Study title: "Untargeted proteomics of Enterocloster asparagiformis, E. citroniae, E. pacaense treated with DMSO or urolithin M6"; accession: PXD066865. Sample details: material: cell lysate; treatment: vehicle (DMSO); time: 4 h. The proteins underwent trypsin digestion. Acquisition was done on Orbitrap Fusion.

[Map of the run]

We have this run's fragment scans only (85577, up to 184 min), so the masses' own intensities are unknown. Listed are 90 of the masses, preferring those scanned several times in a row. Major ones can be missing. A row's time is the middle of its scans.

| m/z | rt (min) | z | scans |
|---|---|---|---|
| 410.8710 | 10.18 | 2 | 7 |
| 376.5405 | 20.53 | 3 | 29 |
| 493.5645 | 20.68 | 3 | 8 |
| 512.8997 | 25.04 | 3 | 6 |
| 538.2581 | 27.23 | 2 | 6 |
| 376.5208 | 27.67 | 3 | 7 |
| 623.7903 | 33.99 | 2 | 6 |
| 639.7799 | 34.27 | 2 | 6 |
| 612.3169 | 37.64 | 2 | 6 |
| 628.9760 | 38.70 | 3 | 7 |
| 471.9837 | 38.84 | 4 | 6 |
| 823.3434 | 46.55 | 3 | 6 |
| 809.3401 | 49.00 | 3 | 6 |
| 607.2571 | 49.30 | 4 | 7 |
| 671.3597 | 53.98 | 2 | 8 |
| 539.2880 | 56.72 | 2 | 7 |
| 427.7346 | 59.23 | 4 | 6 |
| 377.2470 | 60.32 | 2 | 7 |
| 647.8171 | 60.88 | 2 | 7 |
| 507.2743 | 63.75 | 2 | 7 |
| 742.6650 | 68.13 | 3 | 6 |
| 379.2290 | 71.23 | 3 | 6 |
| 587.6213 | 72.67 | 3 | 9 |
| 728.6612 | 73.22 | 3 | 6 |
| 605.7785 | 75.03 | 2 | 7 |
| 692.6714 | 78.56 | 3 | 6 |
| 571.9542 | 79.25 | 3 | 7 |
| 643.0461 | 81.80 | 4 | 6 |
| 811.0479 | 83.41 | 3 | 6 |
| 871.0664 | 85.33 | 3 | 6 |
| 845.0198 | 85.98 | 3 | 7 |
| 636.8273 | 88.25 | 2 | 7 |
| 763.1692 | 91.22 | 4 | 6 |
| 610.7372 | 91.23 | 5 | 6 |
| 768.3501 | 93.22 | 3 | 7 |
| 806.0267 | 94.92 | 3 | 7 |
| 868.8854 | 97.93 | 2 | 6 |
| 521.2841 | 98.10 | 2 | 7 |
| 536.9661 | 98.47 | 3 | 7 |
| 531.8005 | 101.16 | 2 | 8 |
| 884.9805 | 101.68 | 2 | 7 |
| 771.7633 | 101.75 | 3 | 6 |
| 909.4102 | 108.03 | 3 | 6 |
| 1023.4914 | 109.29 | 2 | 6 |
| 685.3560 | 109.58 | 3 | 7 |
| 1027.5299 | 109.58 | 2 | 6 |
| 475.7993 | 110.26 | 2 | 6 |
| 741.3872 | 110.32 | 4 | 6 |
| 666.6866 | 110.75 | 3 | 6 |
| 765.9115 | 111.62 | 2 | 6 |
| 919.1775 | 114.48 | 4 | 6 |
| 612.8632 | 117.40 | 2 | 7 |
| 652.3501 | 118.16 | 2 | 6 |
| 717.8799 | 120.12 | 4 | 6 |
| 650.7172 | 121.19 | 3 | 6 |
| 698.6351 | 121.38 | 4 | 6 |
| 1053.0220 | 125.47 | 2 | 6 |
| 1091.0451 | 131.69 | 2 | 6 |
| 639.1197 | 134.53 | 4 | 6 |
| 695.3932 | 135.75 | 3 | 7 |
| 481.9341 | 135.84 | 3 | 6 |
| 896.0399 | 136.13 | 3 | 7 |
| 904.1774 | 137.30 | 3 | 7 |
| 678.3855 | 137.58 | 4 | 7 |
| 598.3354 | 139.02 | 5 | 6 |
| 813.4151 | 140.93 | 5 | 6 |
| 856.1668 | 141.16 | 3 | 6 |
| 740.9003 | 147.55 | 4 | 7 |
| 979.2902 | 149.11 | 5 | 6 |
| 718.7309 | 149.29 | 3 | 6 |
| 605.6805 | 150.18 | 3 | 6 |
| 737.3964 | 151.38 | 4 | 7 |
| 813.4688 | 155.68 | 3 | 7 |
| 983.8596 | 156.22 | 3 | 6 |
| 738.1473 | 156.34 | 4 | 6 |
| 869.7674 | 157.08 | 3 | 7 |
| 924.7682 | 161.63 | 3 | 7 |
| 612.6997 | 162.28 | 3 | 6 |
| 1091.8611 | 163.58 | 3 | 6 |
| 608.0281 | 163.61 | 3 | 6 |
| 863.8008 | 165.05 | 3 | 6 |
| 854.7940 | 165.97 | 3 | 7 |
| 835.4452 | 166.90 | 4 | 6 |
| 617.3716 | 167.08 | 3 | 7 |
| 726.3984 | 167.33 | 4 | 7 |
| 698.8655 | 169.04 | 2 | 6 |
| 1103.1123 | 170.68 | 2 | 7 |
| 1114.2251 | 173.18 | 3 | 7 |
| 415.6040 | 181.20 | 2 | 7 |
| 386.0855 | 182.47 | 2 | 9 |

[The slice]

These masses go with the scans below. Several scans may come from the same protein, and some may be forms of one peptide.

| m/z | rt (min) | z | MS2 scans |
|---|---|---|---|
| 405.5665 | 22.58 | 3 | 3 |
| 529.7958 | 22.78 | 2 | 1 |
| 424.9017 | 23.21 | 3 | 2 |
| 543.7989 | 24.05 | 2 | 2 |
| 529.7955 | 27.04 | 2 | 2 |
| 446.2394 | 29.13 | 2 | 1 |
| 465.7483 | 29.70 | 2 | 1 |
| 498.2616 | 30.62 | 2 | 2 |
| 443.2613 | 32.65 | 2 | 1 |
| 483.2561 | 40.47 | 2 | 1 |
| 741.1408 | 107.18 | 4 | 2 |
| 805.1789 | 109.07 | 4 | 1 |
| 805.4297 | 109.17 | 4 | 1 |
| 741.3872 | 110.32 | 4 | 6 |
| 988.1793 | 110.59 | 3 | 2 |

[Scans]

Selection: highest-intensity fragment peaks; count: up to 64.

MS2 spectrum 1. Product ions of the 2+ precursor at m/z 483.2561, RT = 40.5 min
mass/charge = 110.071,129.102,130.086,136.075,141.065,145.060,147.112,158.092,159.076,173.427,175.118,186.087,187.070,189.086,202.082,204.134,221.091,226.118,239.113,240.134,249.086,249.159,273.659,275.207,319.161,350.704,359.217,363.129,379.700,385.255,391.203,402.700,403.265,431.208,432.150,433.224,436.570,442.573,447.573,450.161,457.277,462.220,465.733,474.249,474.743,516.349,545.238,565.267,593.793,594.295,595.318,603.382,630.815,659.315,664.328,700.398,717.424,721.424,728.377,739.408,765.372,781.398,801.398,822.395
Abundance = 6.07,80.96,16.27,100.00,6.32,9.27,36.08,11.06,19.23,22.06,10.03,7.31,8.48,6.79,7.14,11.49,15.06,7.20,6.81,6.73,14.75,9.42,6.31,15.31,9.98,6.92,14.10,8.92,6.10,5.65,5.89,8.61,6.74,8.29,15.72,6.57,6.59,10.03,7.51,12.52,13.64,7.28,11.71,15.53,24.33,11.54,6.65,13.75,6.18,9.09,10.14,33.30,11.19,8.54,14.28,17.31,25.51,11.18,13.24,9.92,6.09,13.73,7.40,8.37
Peaks accounted for:
mz,ion
147.112,y_1
275.207,y_2
403.265,y_3
516.349,y_4
603.382,y_5
717.424,y_6
359.217,y_6 2+
249.086,b_2
363.129,b_3
450.161,b_4
129.102,y_1-H2O
130.086,y_1-NH3
385.255,y_3-H2O
700.398,y_6-NH3
350.704,y_6-NH3 2+
432.150,b_4-H2O
545.238,b_5-H2O
221.091,a_2
474.249,p-H2O 2+
474.743,p-NH3 2+
202.082,internal-NS
457.277,internal-SLQK
136.075,Imm-Y
Interpretation: [+27.9949]-GYNSLQKK
ID confidence: 90%
Other candidates: none close

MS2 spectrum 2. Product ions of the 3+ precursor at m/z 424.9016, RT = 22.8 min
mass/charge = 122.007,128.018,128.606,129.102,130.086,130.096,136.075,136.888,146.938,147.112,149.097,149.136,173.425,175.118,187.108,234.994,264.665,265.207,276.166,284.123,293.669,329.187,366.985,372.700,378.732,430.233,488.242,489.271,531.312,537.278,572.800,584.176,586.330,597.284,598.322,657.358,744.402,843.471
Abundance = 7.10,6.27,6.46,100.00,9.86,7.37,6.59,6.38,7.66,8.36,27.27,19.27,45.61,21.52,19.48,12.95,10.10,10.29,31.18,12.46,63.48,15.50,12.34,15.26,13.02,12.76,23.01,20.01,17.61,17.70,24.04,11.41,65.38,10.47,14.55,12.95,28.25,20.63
Peaks accounted for:
mz,ion
175.118,y_1
489.271,y_3
586.330,y_4
293.669,y_4 2+
657.358,y_5
329.187,y_5 2+
744.402,y_6
372.700,y_6 2+
843.471,y_7
537.278,y_9 2+
572.800,y_10 2+
430.233,b_4
598.322,b_6-H2O
187.108,internal-VS
Interpretation: KATEVSAPQK[+58.0055]R
ID confidence: 70%
Other candidates: none close

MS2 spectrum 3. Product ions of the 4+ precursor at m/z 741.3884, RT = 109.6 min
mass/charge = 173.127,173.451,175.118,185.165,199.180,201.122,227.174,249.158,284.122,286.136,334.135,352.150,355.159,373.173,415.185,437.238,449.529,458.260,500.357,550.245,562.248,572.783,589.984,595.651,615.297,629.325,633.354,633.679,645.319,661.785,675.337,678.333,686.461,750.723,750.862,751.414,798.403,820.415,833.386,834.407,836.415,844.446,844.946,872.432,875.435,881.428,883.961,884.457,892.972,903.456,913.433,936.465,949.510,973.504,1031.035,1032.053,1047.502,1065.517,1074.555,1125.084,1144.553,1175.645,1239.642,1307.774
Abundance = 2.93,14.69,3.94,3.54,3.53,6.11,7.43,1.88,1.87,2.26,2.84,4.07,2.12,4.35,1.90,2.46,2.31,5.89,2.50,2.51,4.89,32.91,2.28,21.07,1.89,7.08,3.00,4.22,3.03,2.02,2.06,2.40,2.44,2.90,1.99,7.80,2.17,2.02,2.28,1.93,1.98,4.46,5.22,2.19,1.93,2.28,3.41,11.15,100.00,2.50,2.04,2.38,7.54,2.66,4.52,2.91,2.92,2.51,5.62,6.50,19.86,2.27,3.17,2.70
Peaks accounted for:
mz,ion
175.118,y_1
500.357,y_4
686.461,y_6
751.414,y_13 2+
844.446,y_15 2+
892.972,y_16 2+
595.651,y_16 3+
949.510,y_17 2+
633.354,y_17 3+
1031.035,y_18 2+
1074.555,y_19 2+
1125.084,y_20 2+
201.122,b_2
373.173,b_4
615.297,b_6
1065.517,b_10
883.961,y_16-H2O 2+
884.457,y_16-NH3 2+
355.159,b_4-H2O
798.403,b_8-NH3
1047.502,b_10-H2O
173.127,a_2
199.180,internal-LI-CO
227.174,internal-LI
284.122,internal-PGE
352.150,internal-TSY
844.946,y_15 2+ 13C
Interpretation: LSN[+0.9840]GIEVTSYIPGEGHNLQEHSVVLIR
ID confidence: 95%
Other candidates: none close

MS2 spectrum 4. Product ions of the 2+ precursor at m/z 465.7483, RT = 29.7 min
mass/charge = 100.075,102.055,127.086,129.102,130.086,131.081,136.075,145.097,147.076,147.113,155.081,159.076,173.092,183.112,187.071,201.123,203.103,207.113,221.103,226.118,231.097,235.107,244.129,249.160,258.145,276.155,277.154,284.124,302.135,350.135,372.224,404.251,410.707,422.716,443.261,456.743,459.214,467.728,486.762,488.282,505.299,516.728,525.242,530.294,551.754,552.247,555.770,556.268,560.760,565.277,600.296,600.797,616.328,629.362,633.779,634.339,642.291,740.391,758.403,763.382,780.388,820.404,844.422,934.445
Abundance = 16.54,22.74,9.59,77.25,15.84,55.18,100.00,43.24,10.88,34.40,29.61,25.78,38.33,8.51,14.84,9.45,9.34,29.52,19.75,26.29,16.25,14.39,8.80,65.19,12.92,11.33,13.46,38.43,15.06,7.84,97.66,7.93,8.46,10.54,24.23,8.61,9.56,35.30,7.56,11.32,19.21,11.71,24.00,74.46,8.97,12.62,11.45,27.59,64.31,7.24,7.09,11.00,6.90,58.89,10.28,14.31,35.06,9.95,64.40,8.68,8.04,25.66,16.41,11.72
Peaks accounted for:
mz,ion
147.113,y_1
372.224,y_3
443.261,y_4
530.294,y_5
629.362,y_6
758.403,y_7
173.092,b_2
302.135,b_3
129.102,y_1-H2O
130.086,y_1-NH3
258.145,y_2-NH3
740.391,y_7-H2O
155.081,b_2-H2O
284.124,b_3-H2O
145.097,a_2
456.743,p-H2O 2+
102.055,Imm-E
Interpretation: ATEVSAPQK
ID confidence: 99%
Other candidates: none close

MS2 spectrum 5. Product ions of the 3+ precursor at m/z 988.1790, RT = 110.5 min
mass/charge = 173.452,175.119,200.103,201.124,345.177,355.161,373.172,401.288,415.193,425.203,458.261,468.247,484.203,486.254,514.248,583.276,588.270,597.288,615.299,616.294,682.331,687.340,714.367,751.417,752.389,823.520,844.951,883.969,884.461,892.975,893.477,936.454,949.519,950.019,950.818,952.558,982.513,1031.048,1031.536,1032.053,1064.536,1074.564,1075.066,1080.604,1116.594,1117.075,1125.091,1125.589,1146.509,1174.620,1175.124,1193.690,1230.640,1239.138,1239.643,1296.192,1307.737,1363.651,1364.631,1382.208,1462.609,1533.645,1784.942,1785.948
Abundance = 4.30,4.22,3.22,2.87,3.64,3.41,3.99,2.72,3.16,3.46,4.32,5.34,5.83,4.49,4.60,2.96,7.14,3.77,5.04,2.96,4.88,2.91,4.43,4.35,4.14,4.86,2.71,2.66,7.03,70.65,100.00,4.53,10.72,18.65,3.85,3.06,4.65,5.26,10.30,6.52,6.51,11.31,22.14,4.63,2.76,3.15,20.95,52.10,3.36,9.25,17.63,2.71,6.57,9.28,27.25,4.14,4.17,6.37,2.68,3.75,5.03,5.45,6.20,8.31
The same neutral mass as scan 3, in a different charge state. Shared peaks include scan 3's b_6, y_1, y_13 2+, y_16 2+, y_17 2+, y_18 2+, y_19 2+ and y_20 2+.
Peaks accounted for:
mz,ion
175.119,y_1
401.288,y_3
823.520,y_7
952.558,y_8
1080.604,y_9
1193.690,y_10
1307.737,y_11
751.417,y_13 2+
1784.942,y_16
892.975,y_16 2+
949.519,y_17 2+
1031.048,y_18 2+
1074.564,y_19 2+
1125.091,y_20 2+
1174.620,y_21 2+
1239.138,y_22 2+
201.124,b_2
373.172,b_4
486.254,b_5
615.299,b_6
714.367,b_7
883.969,y_16-H2O 2+
884.461,y_16-NH3 2+
1230.640,y_22-NH3 2+
355.161,b_4-H2O
468.247,b_5-H2O
597.288,b_6-H2O
345.177,a_4
458.261,a_5
982.513,p-NH3 3+
893.477,y_16 2+ 13C
950.019,y_17 2+ 13C
1075.066,y_19 2+ 13C
1125.589,y_20 2+ 13C
1175.124,y_21 2+ 13C
1785.948,y_16 13C
Interpretation: LSN[+0.9840]GIEVTSYIPGEGHNLQEHSVVLIR
ID confidence: 95%
Other candidates: none close

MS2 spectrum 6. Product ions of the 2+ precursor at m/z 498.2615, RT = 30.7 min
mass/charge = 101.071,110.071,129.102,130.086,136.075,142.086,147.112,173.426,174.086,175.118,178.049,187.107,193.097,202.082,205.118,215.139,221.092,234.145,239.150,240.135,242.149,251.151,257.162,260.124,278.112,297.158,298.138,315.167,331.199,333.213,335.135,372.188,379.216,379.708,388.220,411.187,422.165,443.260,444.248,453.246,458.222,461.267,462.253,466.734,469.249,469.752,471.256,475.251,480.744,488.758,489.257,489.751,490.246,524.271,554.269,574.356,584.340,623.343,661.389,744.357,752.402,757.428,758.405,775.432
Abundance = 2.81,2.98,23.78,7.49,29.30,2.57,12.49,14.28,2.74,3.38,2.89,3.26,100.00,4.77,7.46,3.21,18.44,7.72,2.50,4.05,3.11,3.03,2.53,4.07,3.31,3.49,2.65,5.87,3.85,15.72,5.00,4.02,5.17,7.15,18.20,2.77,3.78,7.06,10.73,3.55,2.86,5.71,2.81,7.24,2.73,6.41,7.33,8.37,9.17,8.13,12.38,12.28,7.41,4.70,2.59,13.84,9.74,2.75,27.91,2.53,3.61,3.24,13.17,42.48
Peaks accounted for:
mz,ion
147.112,y_1
333.213,y_2
574.356,y_4
661.389,y_5
331.199,y_5 2+
775.432,y_6
388.220,y_6 2+
469.752,y_7 2+
221.092,b_2
335.135,b_3
422.165,b_4
129.102,y_1-H2O
130.086,y_1-NH3
443.260,y_3-H2O
444.248,y_3-NH3
757.428,y_6-H2O
758.405,y_6-NH3
379.216,y_6-H2O 2+
379.708,y_6-NH3 2+
193.097,a_2
489.257,p-H2O 2+
489.751,p-NH3 2+
174.086,internal-NS-CO
202.082,internal-NS
242.149,internal-LQ
278.112,internal-YN
315.167,internal-QK[+58.0055]
101.071,Imm-Q
136.075,Imm-Y
Interpretation: GYNSLQK[+58.0055]K
ID confidence: 75%
Other candidates: none close

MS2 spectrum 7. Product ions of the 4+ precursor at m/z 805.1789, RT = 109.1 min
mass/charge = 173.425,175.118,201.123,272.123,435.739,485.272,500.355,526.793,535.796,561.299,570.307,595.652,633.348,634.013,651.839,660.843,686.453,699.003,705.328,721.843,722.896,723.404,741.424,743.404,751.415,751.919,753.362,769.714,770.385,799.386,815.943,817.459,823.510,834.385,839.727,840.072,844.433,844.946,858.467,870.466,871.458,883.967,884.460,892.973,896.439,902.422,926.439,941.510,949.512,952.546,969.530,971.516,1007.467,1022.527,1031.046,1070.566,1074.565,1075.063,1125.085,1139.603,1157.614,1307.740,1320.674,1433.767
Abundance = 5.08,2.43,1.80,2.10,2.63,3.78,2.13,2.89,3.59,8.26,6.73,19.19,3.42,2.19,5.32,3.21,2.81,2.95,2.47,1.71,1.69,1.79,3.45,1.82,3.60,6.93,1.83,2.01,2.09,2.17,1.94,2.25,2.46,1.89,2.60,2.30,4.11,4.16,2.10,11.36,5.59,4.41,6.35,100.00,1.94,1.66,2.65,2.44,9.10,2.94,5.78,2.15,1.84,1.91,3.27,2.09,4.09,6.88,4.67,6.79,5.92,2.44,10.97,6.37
Relative to scan 3, this peptide measures about 255.16 Da heavier. Recurring here: scan 3's y_15 2+, y_16 2+, y_16 3+, y_17 2+, y_17 3+, y_18 2+, y_19 2+ and y_20 2+. Shifted by that mass: scan 3's b_6 to 870.466 (b_8 here), b_10 to 1320.674 (b_12 here).
Peaks accounted for:
mz,ion
175.118,y_1
500.355,y_4
686.453,y_6
823.510,y_7
952.546,y_8
1307.740,y_11
722.896,y_12 2+
751.415,y_13 2+
815.943,y_14 2+
844.433,y_15 2+
892.973,y_16 2+
595.652,y_16 3+
949.512,y_17 2+
633.348,y_17 3+
1031.046,y_18 2+
1074.565,y_19 2+
1125.085,y_20 2+
741.424,b_7
870.466,b_8
435.739,b_8 2+
969.530,b_9
485.272,b_9 2+
1070.566,b_10
535.796,b_10 2+
1157.614,b_11
1320.674,b_12
660.843,b_12 2+
1433.767,b_13
883.967,y_16-H2O 2+
884.460,y_16-NH3 2+
1022.527,y_18-NH3 2+
723.404,b_7-H2O
526.793,b_10-H2O 2+
1139.603,b_11-H2O
570.307,b_11-H2O 2+
651.839,b_12-H2O 2+
201.123,internal-LS
1075.063,y_19 2+ 13C
Interpretation: VRLSN[+0.9840]GIEVTSYIPGEGHNLQEHSVVLIR
ID confidence: 90%
Other candidates: none close

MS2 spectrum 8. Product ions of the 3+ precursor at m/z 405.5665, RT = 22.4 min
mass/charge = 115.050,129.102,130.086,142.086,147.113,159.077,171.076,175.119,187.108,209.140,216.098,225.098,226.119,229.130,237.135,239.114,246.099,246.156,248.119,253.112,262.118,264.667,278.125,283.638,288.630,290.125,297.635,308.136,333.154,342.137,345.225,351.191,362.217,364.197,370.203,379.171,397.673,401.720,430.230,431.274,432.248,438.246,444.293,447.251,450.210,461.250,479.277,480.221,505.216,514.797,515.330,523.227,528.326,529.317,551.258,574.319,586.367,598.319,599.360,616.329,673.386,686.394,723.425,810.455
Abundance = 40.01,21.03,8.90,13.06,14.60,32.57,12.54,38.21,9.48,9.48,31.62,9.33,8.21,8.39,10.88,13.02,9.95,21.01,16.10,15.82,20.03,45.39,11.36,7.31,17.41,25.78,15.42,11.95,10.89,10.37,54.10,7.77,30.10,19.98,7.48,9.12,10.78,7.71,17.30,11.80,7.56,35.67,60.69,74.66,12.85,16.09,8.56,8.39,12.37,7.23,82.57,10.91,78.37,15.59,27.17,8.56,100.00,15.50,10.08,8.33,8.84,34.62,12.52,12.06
Peaks accounted for:
mz,ion
175.119,y_1
431.274,y_3
528.326,y_4
264.667,y_4 2+
599.360,y_5
686.394,y_6
430.230,b_4
616.329,b_6
598.319,b_6-H2O
Interpretation: KATEVSAPQKR
ID confidence: 99%
Other candidates: none close

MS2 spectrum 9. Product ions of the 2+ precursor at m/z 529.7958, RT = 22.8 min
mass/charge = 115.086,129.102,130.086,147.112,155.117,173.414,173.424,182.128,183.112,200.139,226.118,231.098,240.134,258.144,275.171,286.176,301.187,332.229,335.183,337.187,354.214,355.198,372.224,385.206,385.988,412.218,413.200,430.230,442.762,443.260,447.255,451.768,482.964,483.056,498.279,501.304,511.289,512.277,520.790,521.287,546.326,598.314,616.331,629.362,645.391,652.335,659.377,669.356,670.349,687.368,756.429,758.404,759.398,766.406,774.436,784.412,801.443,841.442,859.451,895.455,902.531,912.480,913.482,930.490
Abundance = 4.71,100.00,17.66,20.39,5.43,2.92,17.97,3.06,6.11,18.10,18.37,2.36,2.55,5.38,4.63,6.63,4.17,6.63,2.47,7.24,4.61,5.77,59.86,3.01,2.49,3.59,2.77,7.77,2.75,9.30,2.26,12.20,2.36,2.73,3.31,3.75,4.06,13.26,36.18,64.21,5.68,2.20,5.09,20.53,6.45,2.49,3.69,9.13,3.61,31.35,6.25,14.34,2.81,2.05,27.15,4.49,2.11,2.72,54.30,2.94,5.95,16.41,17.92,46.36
Against scan 4, the neutral mass is about 128.10 Da heavier. The peaks in common include that scan's y_1, y_3, y_4, y_6 and y_7. Moved by the same mass: that scan's b_2 to 301.187 (b_3 here), b_3 to 430.230 (b_4 here).
Peaks accounted for:
mz,ion
147.112,y_1
275.171,y_2
372.224,y_3
443.260,y_4
629.362,y_6
758.404,y_7
859.451,y_8
930.490,y_9
200.139,b_2
301.187,b_3
430.230,b_4
616.331,b_6
687.368,b_7
784.412,b_8
912.480,b_9
129.102,y_1-H2O
130.086,y_1-NH3
258.144,y_2-NH3
354.214,y_3-H2O
355.198,y_3-NH3
841.442,y_8-H2O
182.128,b_2-H2O
183.112,b_2-NH3
412.218,b_4-H2O
413.200,b_4-NH3
511.289,b_5-H2O
512.277,b_5-NH3
598.314,b_6-H2O
669.356,b_7-H2O
335.183,b_7-H2O 2+
766.406,b_8-H2O
895.455,b_9-NH3
756.429,a_8
520.790,p-H2O 2+
521.287,p-NH3 2+
226.118,internal-PQ
231.098,internal-TE
913.482,b_9 13C
Interpretation: KATEVSAPQK
ID confidence: 99%
Other candidates: none close

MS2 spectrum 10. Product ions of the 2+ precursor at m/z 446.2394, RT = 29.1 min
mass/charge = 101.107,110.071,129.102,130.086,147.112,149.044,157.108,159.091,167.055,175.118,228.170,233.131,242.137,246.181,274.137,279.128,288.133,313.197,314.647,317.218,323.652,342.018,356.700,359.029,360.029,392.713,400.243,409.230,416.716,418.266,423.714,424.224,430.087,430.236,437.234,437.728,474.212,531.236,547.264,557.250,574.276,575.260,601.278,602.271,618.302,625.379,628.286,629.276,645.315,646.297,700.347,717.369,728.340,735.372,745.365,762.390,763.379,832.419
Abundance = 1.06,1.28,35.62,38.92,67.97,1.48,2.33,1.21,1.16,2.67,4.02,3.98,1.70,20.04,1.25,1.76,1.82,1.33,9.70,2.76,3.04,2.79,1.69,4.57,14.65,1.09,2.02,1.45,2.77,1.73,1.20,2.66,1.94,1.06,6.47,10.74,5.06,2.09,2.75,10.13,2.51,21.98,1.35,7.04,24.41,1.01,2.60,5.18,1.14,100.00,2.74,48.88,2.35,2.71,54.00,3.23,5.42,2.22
Peaks accounted for:
mz,ion
147.112,y_1
246.181,y_2
317.218,y_3
418.266,y_4
735.372,y_7
313.197,b_3
474.212,b_4
575.260,b_5
288.133,b_5 2+
646.297,b_6
323.652,b_6 2+
745.365,b_7
129.102,y_1-H2O
130.086,y_1-NH3
228.170,y_2-H2O
557.250,b_5-H2O
279.128,b_5-H2O 2+
628.286,b_6-H2O
629.276,b_6-NH3
314.647,b_6-H2O 2+
728.340,b_7-NH3
547.264,a_5
618.302,a_6
717.369,a_7
437.234,p-H2O 2+
437.728,p-NH3 2+
101.107,Imm-K
Interpretation: RGVC[+58.0055]TAVK
ID confidence: 90%
Other candidates: none close

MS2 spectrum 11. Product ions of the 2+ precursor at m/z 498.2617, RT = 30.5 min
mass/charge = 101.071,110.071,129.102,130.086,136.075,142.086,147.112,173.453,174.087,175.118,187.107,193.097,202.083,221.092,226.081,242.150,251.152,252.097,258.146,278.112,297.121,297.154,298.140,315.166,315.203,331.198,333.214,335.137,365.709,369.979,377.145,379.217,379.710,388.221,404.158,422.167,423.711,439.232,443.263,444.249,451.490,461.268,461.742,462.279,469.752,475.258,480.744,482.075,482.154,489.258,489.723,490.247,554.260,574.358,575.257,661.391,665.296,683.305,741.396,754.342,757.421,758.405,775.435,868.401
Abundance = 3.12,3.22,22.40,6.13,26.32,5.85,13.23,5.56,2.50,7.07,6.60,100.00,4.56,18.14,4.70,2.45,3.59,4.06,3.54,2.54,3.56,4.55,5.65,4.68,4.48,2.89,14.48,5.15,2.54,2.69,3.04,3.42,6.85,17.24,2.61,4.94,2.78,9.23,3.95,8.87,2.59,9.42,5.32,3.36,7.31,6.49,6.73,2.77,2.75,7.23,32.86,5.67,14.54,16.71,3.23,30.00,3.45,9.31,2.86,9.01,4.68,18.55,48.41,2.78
Peaks accounted for:
mz,ion
147.112,y_1
333.214,y_2
461.268,y_3
574.358,y_4
661.391,y_5
331.198,y_5 2+
775.435,y_6
388.221,y_6 2+
469.752,y_7 2+
221.092,b_2
335.137,b_3
422.167,b_4
129.102,y_1-H2O
130.086,y_1-NH3
315.203,y_2-H2O
443.263,y_3-H2O
444.249,y_3-NH3
757.421,y_6-H2O
758.405,y_6-NH3
379.217,y_6-H2O 2+
379.710,y_6-NH3 2+
404.158,b_4-H2O
193.097,a_2
489.258,p-H2O 2+
174.087,internal-NS-CO
202.083,internal-NS
242.150,internal-LQ
278.112,internal-YN
315.166,internal-QK[+58.0055]
101.071,Imm-Q
136.075,Imm-Y
Interpretation: GYNSLQK[+58.0055]K
ID confidence: 75%
Other candidates: none close

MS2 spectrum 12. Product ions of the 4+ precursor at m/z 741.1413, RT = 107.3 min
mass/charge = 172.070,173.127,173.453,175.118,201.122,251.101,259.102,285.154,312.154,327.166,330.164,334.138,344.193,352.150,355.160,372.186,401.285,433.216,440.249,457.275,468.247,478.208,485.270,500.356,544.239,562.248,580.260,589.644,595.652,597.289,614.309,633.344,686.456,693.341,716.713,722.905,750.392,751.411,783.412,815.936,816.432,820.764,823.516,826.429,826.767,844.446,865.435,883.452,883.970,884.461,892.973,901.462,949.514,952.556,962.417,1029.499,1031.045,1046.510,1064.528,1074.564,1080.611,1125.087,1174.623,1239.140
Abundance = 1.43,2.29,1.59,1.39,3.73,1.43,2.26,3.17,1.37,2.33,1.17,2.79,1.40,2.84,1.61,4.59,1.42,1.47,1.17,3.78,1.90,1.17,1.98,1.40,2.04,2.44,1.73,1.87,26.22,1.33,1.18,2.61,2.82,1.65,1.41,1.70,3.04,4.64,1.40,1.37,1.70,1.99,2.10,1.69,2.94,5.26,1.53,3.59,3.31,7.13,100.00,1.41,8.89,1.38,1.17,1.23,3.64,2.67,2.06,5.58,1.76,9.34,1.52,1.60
Relative to scan 5, this peptide measures about 0.98 Da lighter. Shared peaks include scan 5's y_13 2+, y_16 2+, y_17 2+, y_18 2+, y_19 2+, y_20 2+, y_21 2+ and y_22 2+. Moved by the same mass: scan 5's b_4 to 372.186, b_5 to 485.270, b_6 to 614.309.
Peaks accounted for:
mz,ion
175.118,y_1
401.285,y_3
500.356,y_4
686.456,y_6
823.516,y_7
952.556,y_8
1080.611,y_9
722.905,y_12 2+
751.411,y_13 2+
815.936,y_14 2+
844.446,y_15 2+
892.973,y_16 2+
595.652,y_16 3+
949.514,y_17 2+
633.344,y_17 3+
1031.045,y_18 2+
1074.564,y_19 2+
716.713,y_19 3+
1125.087,y_20 2+
750.392,y_20 3+
1174.623,y_21 2+
783.412,y_21 3+
1239.140,y_22 2+
826.429,y_22 3+
201.122,b_2
372.186,b_4
485.270,b_5
614.309,b_6
901.462,b_9
1064.528,b_10
883.970,y_16-H2O 2+
884.461,y_16-NH3 2+
355.160,b_4-NH3
468.247,b_5-NH3
597.289,b_6-NH3
883.452,b_9-H2O
1046.510,b_10-H2O
173.127,a_2
344.193,a_4
457.275,a_5
172.070,internal-NG
251.101,internal-SY
259.102,internal-SNG
285.154,internal-NGI
312.154,internal-EVT-H2O
330.164,internal-EVT
334.138,internal-TSY-H2O
352.150,internal-TSY
816.432,y_14 2+ 13C
826.767,y_22 3+ 13C
Interpretation: LSNGIEVTSYIPGEGHNLQEHSVVLIR
ID confidence: 99%
Other candidates: none close

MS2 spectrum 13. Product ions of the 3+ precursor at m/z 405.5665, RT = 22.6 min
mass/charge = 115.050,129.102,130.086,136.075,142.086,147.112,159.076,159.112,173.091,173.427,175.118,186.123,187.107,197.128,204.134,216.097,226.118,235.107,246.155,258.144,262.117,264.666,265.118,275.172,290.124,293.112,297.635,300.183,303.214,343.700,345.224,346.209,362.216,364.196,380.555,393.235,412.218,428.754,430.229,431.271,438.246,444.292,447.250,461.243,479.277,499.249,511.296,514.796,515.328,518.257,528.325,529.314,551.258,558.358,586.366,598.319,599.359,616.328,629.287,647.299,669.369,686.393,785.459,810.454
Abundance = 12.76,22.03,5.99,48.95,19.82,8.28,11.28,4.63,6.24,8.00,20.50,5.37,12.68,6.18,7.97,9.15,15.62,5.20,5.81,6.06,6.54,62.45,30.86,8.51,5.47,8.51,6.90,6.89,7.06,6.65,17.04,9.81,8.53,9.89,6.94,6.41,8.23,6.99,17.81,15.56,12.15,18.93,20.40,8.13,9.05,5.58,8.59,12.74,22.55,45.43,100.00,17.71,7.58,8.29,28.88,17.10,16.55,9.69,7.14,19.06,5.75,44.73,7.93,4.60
Same precursor as scan 8 and at about the same time. The peaks in common include scan 8's b_4, b_6, y_1, y_3, y_4, y_4 2+, y_5 and y_6.
Peaks accounted for:
mz,ion
175.118,y_1
303.214,y_2
431.271,y_3
528.325,y_4
264.666,y_4 2+
599.359,y_5
300.183,y_5 2+
686.393,y_6
343.700,y_6 2+
785.459,y_7
393.235,y_7 2+
430.229,b_4
616.328,b_6
412.218,b_4-H2O
598.319,b_6-H2O
258.144,internal-VSA
Interpretation: KATEVSAPQKR
ID confidence: 99%
Other candidates: none close

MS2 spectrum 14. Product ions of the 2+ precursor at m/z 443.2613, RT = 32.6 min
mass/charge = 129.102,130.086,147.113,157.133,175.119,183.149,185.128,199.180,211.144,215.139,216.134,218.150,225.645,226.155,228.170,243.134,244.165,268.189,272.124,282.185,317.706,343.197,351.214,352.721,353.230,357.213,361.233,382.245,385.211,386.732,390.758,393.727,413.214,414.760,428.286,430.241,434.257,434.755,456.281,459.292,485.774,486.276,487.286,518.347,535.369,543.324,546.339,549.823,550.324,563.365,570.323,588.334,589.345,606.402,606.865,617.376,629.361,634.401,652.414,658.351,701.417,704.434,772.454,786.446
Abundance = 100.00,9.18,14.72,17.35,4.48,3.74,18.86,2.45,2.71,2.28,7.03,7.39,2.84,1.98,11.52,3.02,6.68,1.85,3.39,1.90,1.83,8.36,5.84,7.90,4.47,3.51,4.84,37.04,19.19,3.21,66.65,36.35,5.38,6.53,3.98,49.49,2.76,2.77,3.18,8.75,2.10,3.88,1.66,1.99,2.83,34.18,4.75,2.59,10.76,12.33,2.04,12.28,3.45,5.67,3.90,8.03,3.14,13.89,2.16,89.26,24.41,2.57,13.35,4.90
Peaks accounted for:
mz,ion
175.119,y_1
430.241,y_4
543.324,y_5
658.351,y_6
786.446,y_7
393.727,y_7 2+
228.170,b_2
343.197,b_3
456.281,b_4
413.214,y_4-NH3
385.211,y_7-NH3 2+
211.144,b_2-NH3
428.286,a_4
434.257,p-H2O 2+
357.213,internal-KDL
434.755,p-H2O 2+ 13C
Interpretation: VKDLPGTR
ID confidence: 99%
Other candidates: none close
Probable co-eluting peptide: IALESKPK (2+), giving y_1 147.113, b_2 185.128, y_2 244.165, y_4 459.292, y_5 588.334, y_6 701.417, y_7 772.454

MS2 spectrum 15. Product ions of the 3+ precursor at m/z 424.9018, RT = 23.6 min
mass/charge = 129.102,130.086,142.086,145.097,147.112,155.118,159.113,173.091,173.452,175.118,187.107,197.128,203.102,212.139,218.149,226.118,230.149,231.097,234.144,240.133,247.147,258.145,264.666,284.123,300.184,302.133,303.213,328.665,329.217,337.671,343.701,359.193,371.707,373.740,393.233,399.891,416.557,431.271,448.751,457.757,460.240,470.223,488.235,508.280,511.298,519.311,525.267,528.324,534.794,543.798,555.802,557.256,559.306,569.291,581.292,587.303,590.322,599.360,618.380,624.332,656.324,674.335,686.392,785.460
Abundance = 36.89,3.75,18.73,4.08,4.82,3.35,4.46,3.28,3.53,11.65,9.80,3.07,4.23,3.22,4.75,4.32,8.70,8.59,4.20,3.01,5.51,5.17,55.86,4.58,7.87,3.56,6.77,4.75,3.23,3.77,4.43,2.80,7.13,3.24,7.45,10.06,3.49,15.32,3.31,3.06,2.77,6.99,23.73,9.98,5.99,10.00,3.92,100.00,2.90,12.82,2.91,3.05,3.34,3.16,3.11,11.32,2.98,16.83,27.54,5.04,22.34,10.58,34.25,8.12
Against scan 8, the neutral mass is about 58.01 Da heavier. Shared peaks include scan 8's y_1, y_3, y_4, y_4 2+, y_5 and y_6. Shifted by that mass: that scan's b_4 to 488.235, b_6 to 674.335.
Peaks accounted for:
mz,ion
175.118,y_1
303.213,y_2
431.271,y_3
528.324,y_4
264.666,y_4 2+
599.360,y_5
300.184,y_5 2+
686.392,y_6
343.701,y_6 2+
785.460,y_7
393.233,y_7 2+
457.757,y_8 2+
508.280,y_9 2+
543.798,y_10 2+
258.145,b_2
359.193,b_3
488.235,b_4
587.303,b_5
674.335,b_6
337.671,b_6 2+
511.298,y_4-NH3
448.751,y_8-H2O 2+
534.794,y_10-H2O 2+
240.133,b_2-H2O
470.223,b_4-H2O
569.291,b_5-H2O
656.324,b_6-H2O
328.665,b_6-H2O 2+
159.113,a_1
230.149,a_2
460.240,a_4
559.306,a_5
145.097,internal-AT-CO
173.091,internal-AT
187.107,internal-VS
203.102,internal-TE-CO
226.118,internal-PQ
231.097,internal-TE
284.123,internal-ATE-H2O
302.133,internal-ATE
Interpretation: K[+58.0055]ATEVSAPQKR
ID confidence: 75%
Other candidates: none close

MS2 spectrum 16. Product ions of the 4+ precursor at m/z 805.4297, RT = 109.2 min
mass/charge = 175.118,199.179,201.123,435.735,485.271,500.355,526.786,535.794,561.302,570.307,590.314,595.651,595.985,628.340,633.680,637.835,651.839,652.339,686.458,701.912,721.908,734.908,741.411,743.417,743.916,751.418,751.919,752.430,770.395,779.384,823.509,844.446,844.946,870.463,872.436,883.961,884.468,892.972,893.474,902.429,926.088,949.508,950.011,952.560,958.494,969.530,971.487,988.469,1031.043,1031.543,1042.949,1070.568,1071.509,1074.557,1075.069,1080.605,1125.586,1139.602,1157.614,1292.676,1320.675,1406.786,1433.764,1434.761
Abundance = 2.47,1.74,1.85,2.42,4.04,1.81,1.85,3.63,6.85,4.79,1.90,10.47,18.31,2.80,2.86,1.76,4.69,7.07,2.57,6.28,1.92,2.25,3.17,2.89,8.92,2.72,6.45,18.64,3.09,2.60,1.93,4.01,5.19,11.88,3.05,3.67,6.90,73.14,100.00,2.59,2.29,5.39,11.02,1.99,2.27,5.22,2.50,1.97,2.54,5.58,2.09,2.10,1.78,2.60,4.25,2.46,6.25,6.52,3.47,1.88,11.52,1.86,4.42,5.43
Peaks accounted for:
mz,ion
175.118,y_1
500.355,y_4
686.458,y_6
823.509,y_7
952.560,y_8
1080.605,y_9
751.418,y_13 2+
844.446,y_15 2+
892.972,y_16 2+
595.651,y_16 3+
949.508,y_17 2+
1031.043,y_18 2+
1074.557,y_19 2+
628.340,b_6
741.411,b_7
870.463,b_8
435.735,b_8 2+
969.530,b_9
485.271,b_9 2+
1070.568,b_10
535.794,b_10 2+
1157.614,b_11
1320.675,b_12
1433.764,b_13
883.961,y_16-H2O 2+
884.468,y_16-NH3 2+
526.786,b_10-H2O 2+
1139.602,b_11-H2O
570.307,b_11-H2O 2+
651.839,b_12-H2O 2+
652.339,b_12-NH3 2+
1292.676,a_12
201.123,internal-LS
595.985,y_16 3+ 13C
751.919,y_13 2+ 13C
844.946,y_15 2+ 13C
893.474,y_16 2+ 13C
950.011,y_17 2+ 13C
1031.543,y_18 2+ 13C
1434.761,b_13 13C
Interpretation: VRLSN[+0.9840]GIEVTSYIPGEGHNLQEHSVVLIR picked at isotope +1
ID confidence: 90%
Other candidates: none close

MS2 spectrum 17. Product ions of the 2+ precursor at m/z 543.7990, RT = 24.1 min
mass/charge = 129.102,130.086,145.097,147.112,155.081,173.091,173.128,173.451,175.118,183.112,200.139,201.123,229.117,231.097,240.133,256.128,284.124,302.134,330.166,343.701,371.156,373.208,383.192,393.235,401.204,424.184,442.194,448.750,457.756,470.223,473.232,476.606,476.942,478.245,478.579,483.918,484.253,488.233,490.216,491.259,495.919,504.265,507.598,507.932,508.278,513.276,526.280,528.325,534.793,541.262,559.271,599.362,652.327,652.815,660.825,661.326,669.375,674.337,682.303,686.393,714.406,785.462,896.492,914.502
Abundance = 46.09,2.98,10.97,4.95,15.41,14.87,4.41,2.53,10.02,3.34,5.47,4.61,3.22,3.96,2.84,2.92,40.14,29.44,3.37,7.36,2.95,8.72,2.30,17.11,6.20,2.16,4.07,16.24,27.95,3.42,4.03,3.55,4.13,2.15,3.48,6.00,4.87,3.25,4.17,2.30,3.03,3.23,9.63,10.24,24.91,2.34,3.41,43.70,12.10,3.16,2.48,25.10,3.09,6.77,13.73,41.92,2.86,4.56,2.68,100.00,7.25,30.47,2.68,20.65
Against scan 8, the neutral mass is about 128.09 Da lighter. The peaks in common include scan 8's y_1, y_4, y_5 and y_6. Shifted by that mass: that scan's b_4 to 302.134 (b_3 here), b_6 to 488.233 (b_5 here).
Peaks accounted for:
mz,ion
175.118,y_1
528.325,y_4
599.362,y_5
686.393,y_6
343.701,y_6 2+
785.462,y_7
393.235,y_7 2+
914.502,y_8
457.756,y_8 2+
508.278,y_9 2+
173.091,b_2
302.134,b_3
401.204,b_4
488.233,b_5
559.271,b_6
896.492,y_8-H2O
448.750,y_8-H2O 2+
155.081,b_2-H2O
284.124,b_3-H2O
383.192,b_4-H2O
470.223,b_5-H2O
541.262,b_6-H2O
145.097,a_2
373.208,a_4
534.793,p-H2O 2+
201.123,internal-EV-CO
229.117,internal-EV
231.097,internal-TE
256.128,internal-SAP
330.166,internal-TEV
Interpretation: ATEVSAPQKR
ID confidence: 99%
Other candidates: none close

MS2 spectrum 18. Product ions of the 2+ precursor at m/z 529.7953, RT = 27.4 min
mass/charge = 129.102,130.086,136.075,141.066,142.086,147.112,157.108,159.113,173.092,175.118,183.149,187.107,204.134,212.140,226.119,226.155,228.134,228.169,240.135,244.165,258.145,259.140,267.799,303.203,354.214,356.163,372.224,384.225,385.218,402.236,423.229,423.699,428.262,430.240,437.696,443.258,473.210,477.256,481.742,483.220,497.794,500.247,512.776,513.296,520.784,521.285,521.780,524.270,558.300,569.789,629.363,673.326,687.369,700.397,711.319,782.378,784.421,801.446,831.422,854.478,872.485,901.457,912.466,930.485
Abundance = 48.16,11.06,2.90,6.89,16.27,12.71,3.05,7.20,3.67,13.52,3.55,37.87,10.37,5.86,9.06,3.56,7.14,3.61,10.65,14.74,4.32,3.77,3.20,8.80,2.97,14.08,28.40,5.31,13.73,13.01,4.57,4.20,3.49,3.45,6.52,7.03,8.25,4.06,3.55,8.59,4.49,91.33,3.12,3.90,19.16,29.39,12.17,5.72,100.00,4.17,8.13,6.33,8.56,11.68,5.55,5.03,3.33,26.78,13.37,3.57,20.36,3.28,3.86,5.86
Same precursor as scan 9, but 5 min later. The peaks in common include that scan's b_7, b_8, b_9, y_1, y_3, y_4, y_6 and y_9.
Peaks accounted for:
mz,ion
147.112,y_1
372.224,y_3
443.258,y_4
629.363,y_6
930.485,y_9
687.369,b_7
784.421,b_8
912.466,b_9
129.102,y_1-H2O
130.086,y_1-NH3
258.145,y_2-NH3
354.214,y_3-H2O
520.784,p-H2O 2+
521.285,p-NH3 2+
Interpretation: KATEVSAPQK
ID confidence: 99%
Other candidates: none close

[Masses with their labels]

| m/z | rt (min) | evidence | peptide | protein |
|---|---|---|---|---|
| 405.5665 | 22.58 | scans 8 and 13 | KATEVSAPQKR | rpsL |
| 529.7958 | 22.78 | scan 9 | KATEVSAPQK | rpsL |
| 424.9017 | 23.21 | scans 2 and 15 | K[+58.0055]ATEVSAPQKR (uncertain) | rpsL, if the peptide is right |
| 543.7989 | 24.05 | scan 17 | ATEVSAPQKR | rpsL |
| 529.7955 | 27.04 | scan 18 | KATEVSAPQK | rpsL |
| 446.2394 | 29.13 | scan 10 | RGVC[+58.0055]TAVK | rpsL |
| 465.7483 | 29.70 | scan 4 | ATEVSAPQK | rpsL |
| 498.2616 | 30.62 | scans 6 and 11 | GYNSLQK[+58.0055]K (uncertain) | rpsL, if the peptide is right |
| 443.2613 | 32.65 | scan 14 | VKDLPGTR | rpsL |
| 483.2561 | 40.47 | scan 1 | [+27.9949]-GYNSLQKK | rpsL |
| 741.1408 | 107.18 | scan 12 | LSNGIEVTSYIPGEGHNLQEHSVVLIR | rpsL |
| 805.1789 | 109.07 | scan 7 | VRLSN[+0.9840]GIEVTSYIPGEGHNLQEHSVVLIR | rpsL |
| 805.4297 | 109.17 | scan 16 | VRLSN[+0.9840]GIEVTSYIPGEGHNLQEHSVVLIR picked at isotope +1 | rpsL |
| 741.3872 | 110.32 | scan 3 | LSN[+0.9840]GIEVTSYIPGEGHNLQEHSVVLIR | rpsL |
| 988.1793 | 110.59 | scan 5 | LSN[+0.9840]GIEVTSYIPGEGHNLQEHSVVLIR | rpsL |

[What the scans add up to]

- Scans 1, 3, 4, 5, 7, 8, 9, 10, 12, 13, 14, 16, 17 and 18: 9 peptides of Small ribosomal subunit protein uS12 (rpsL, A0A3E2VS61, Enterocloster citroniae). These scans cover residues 27-51, 68-96 and 100-107 of its 139 residues. Scans 2, 6, 11 and 15 may belong here too.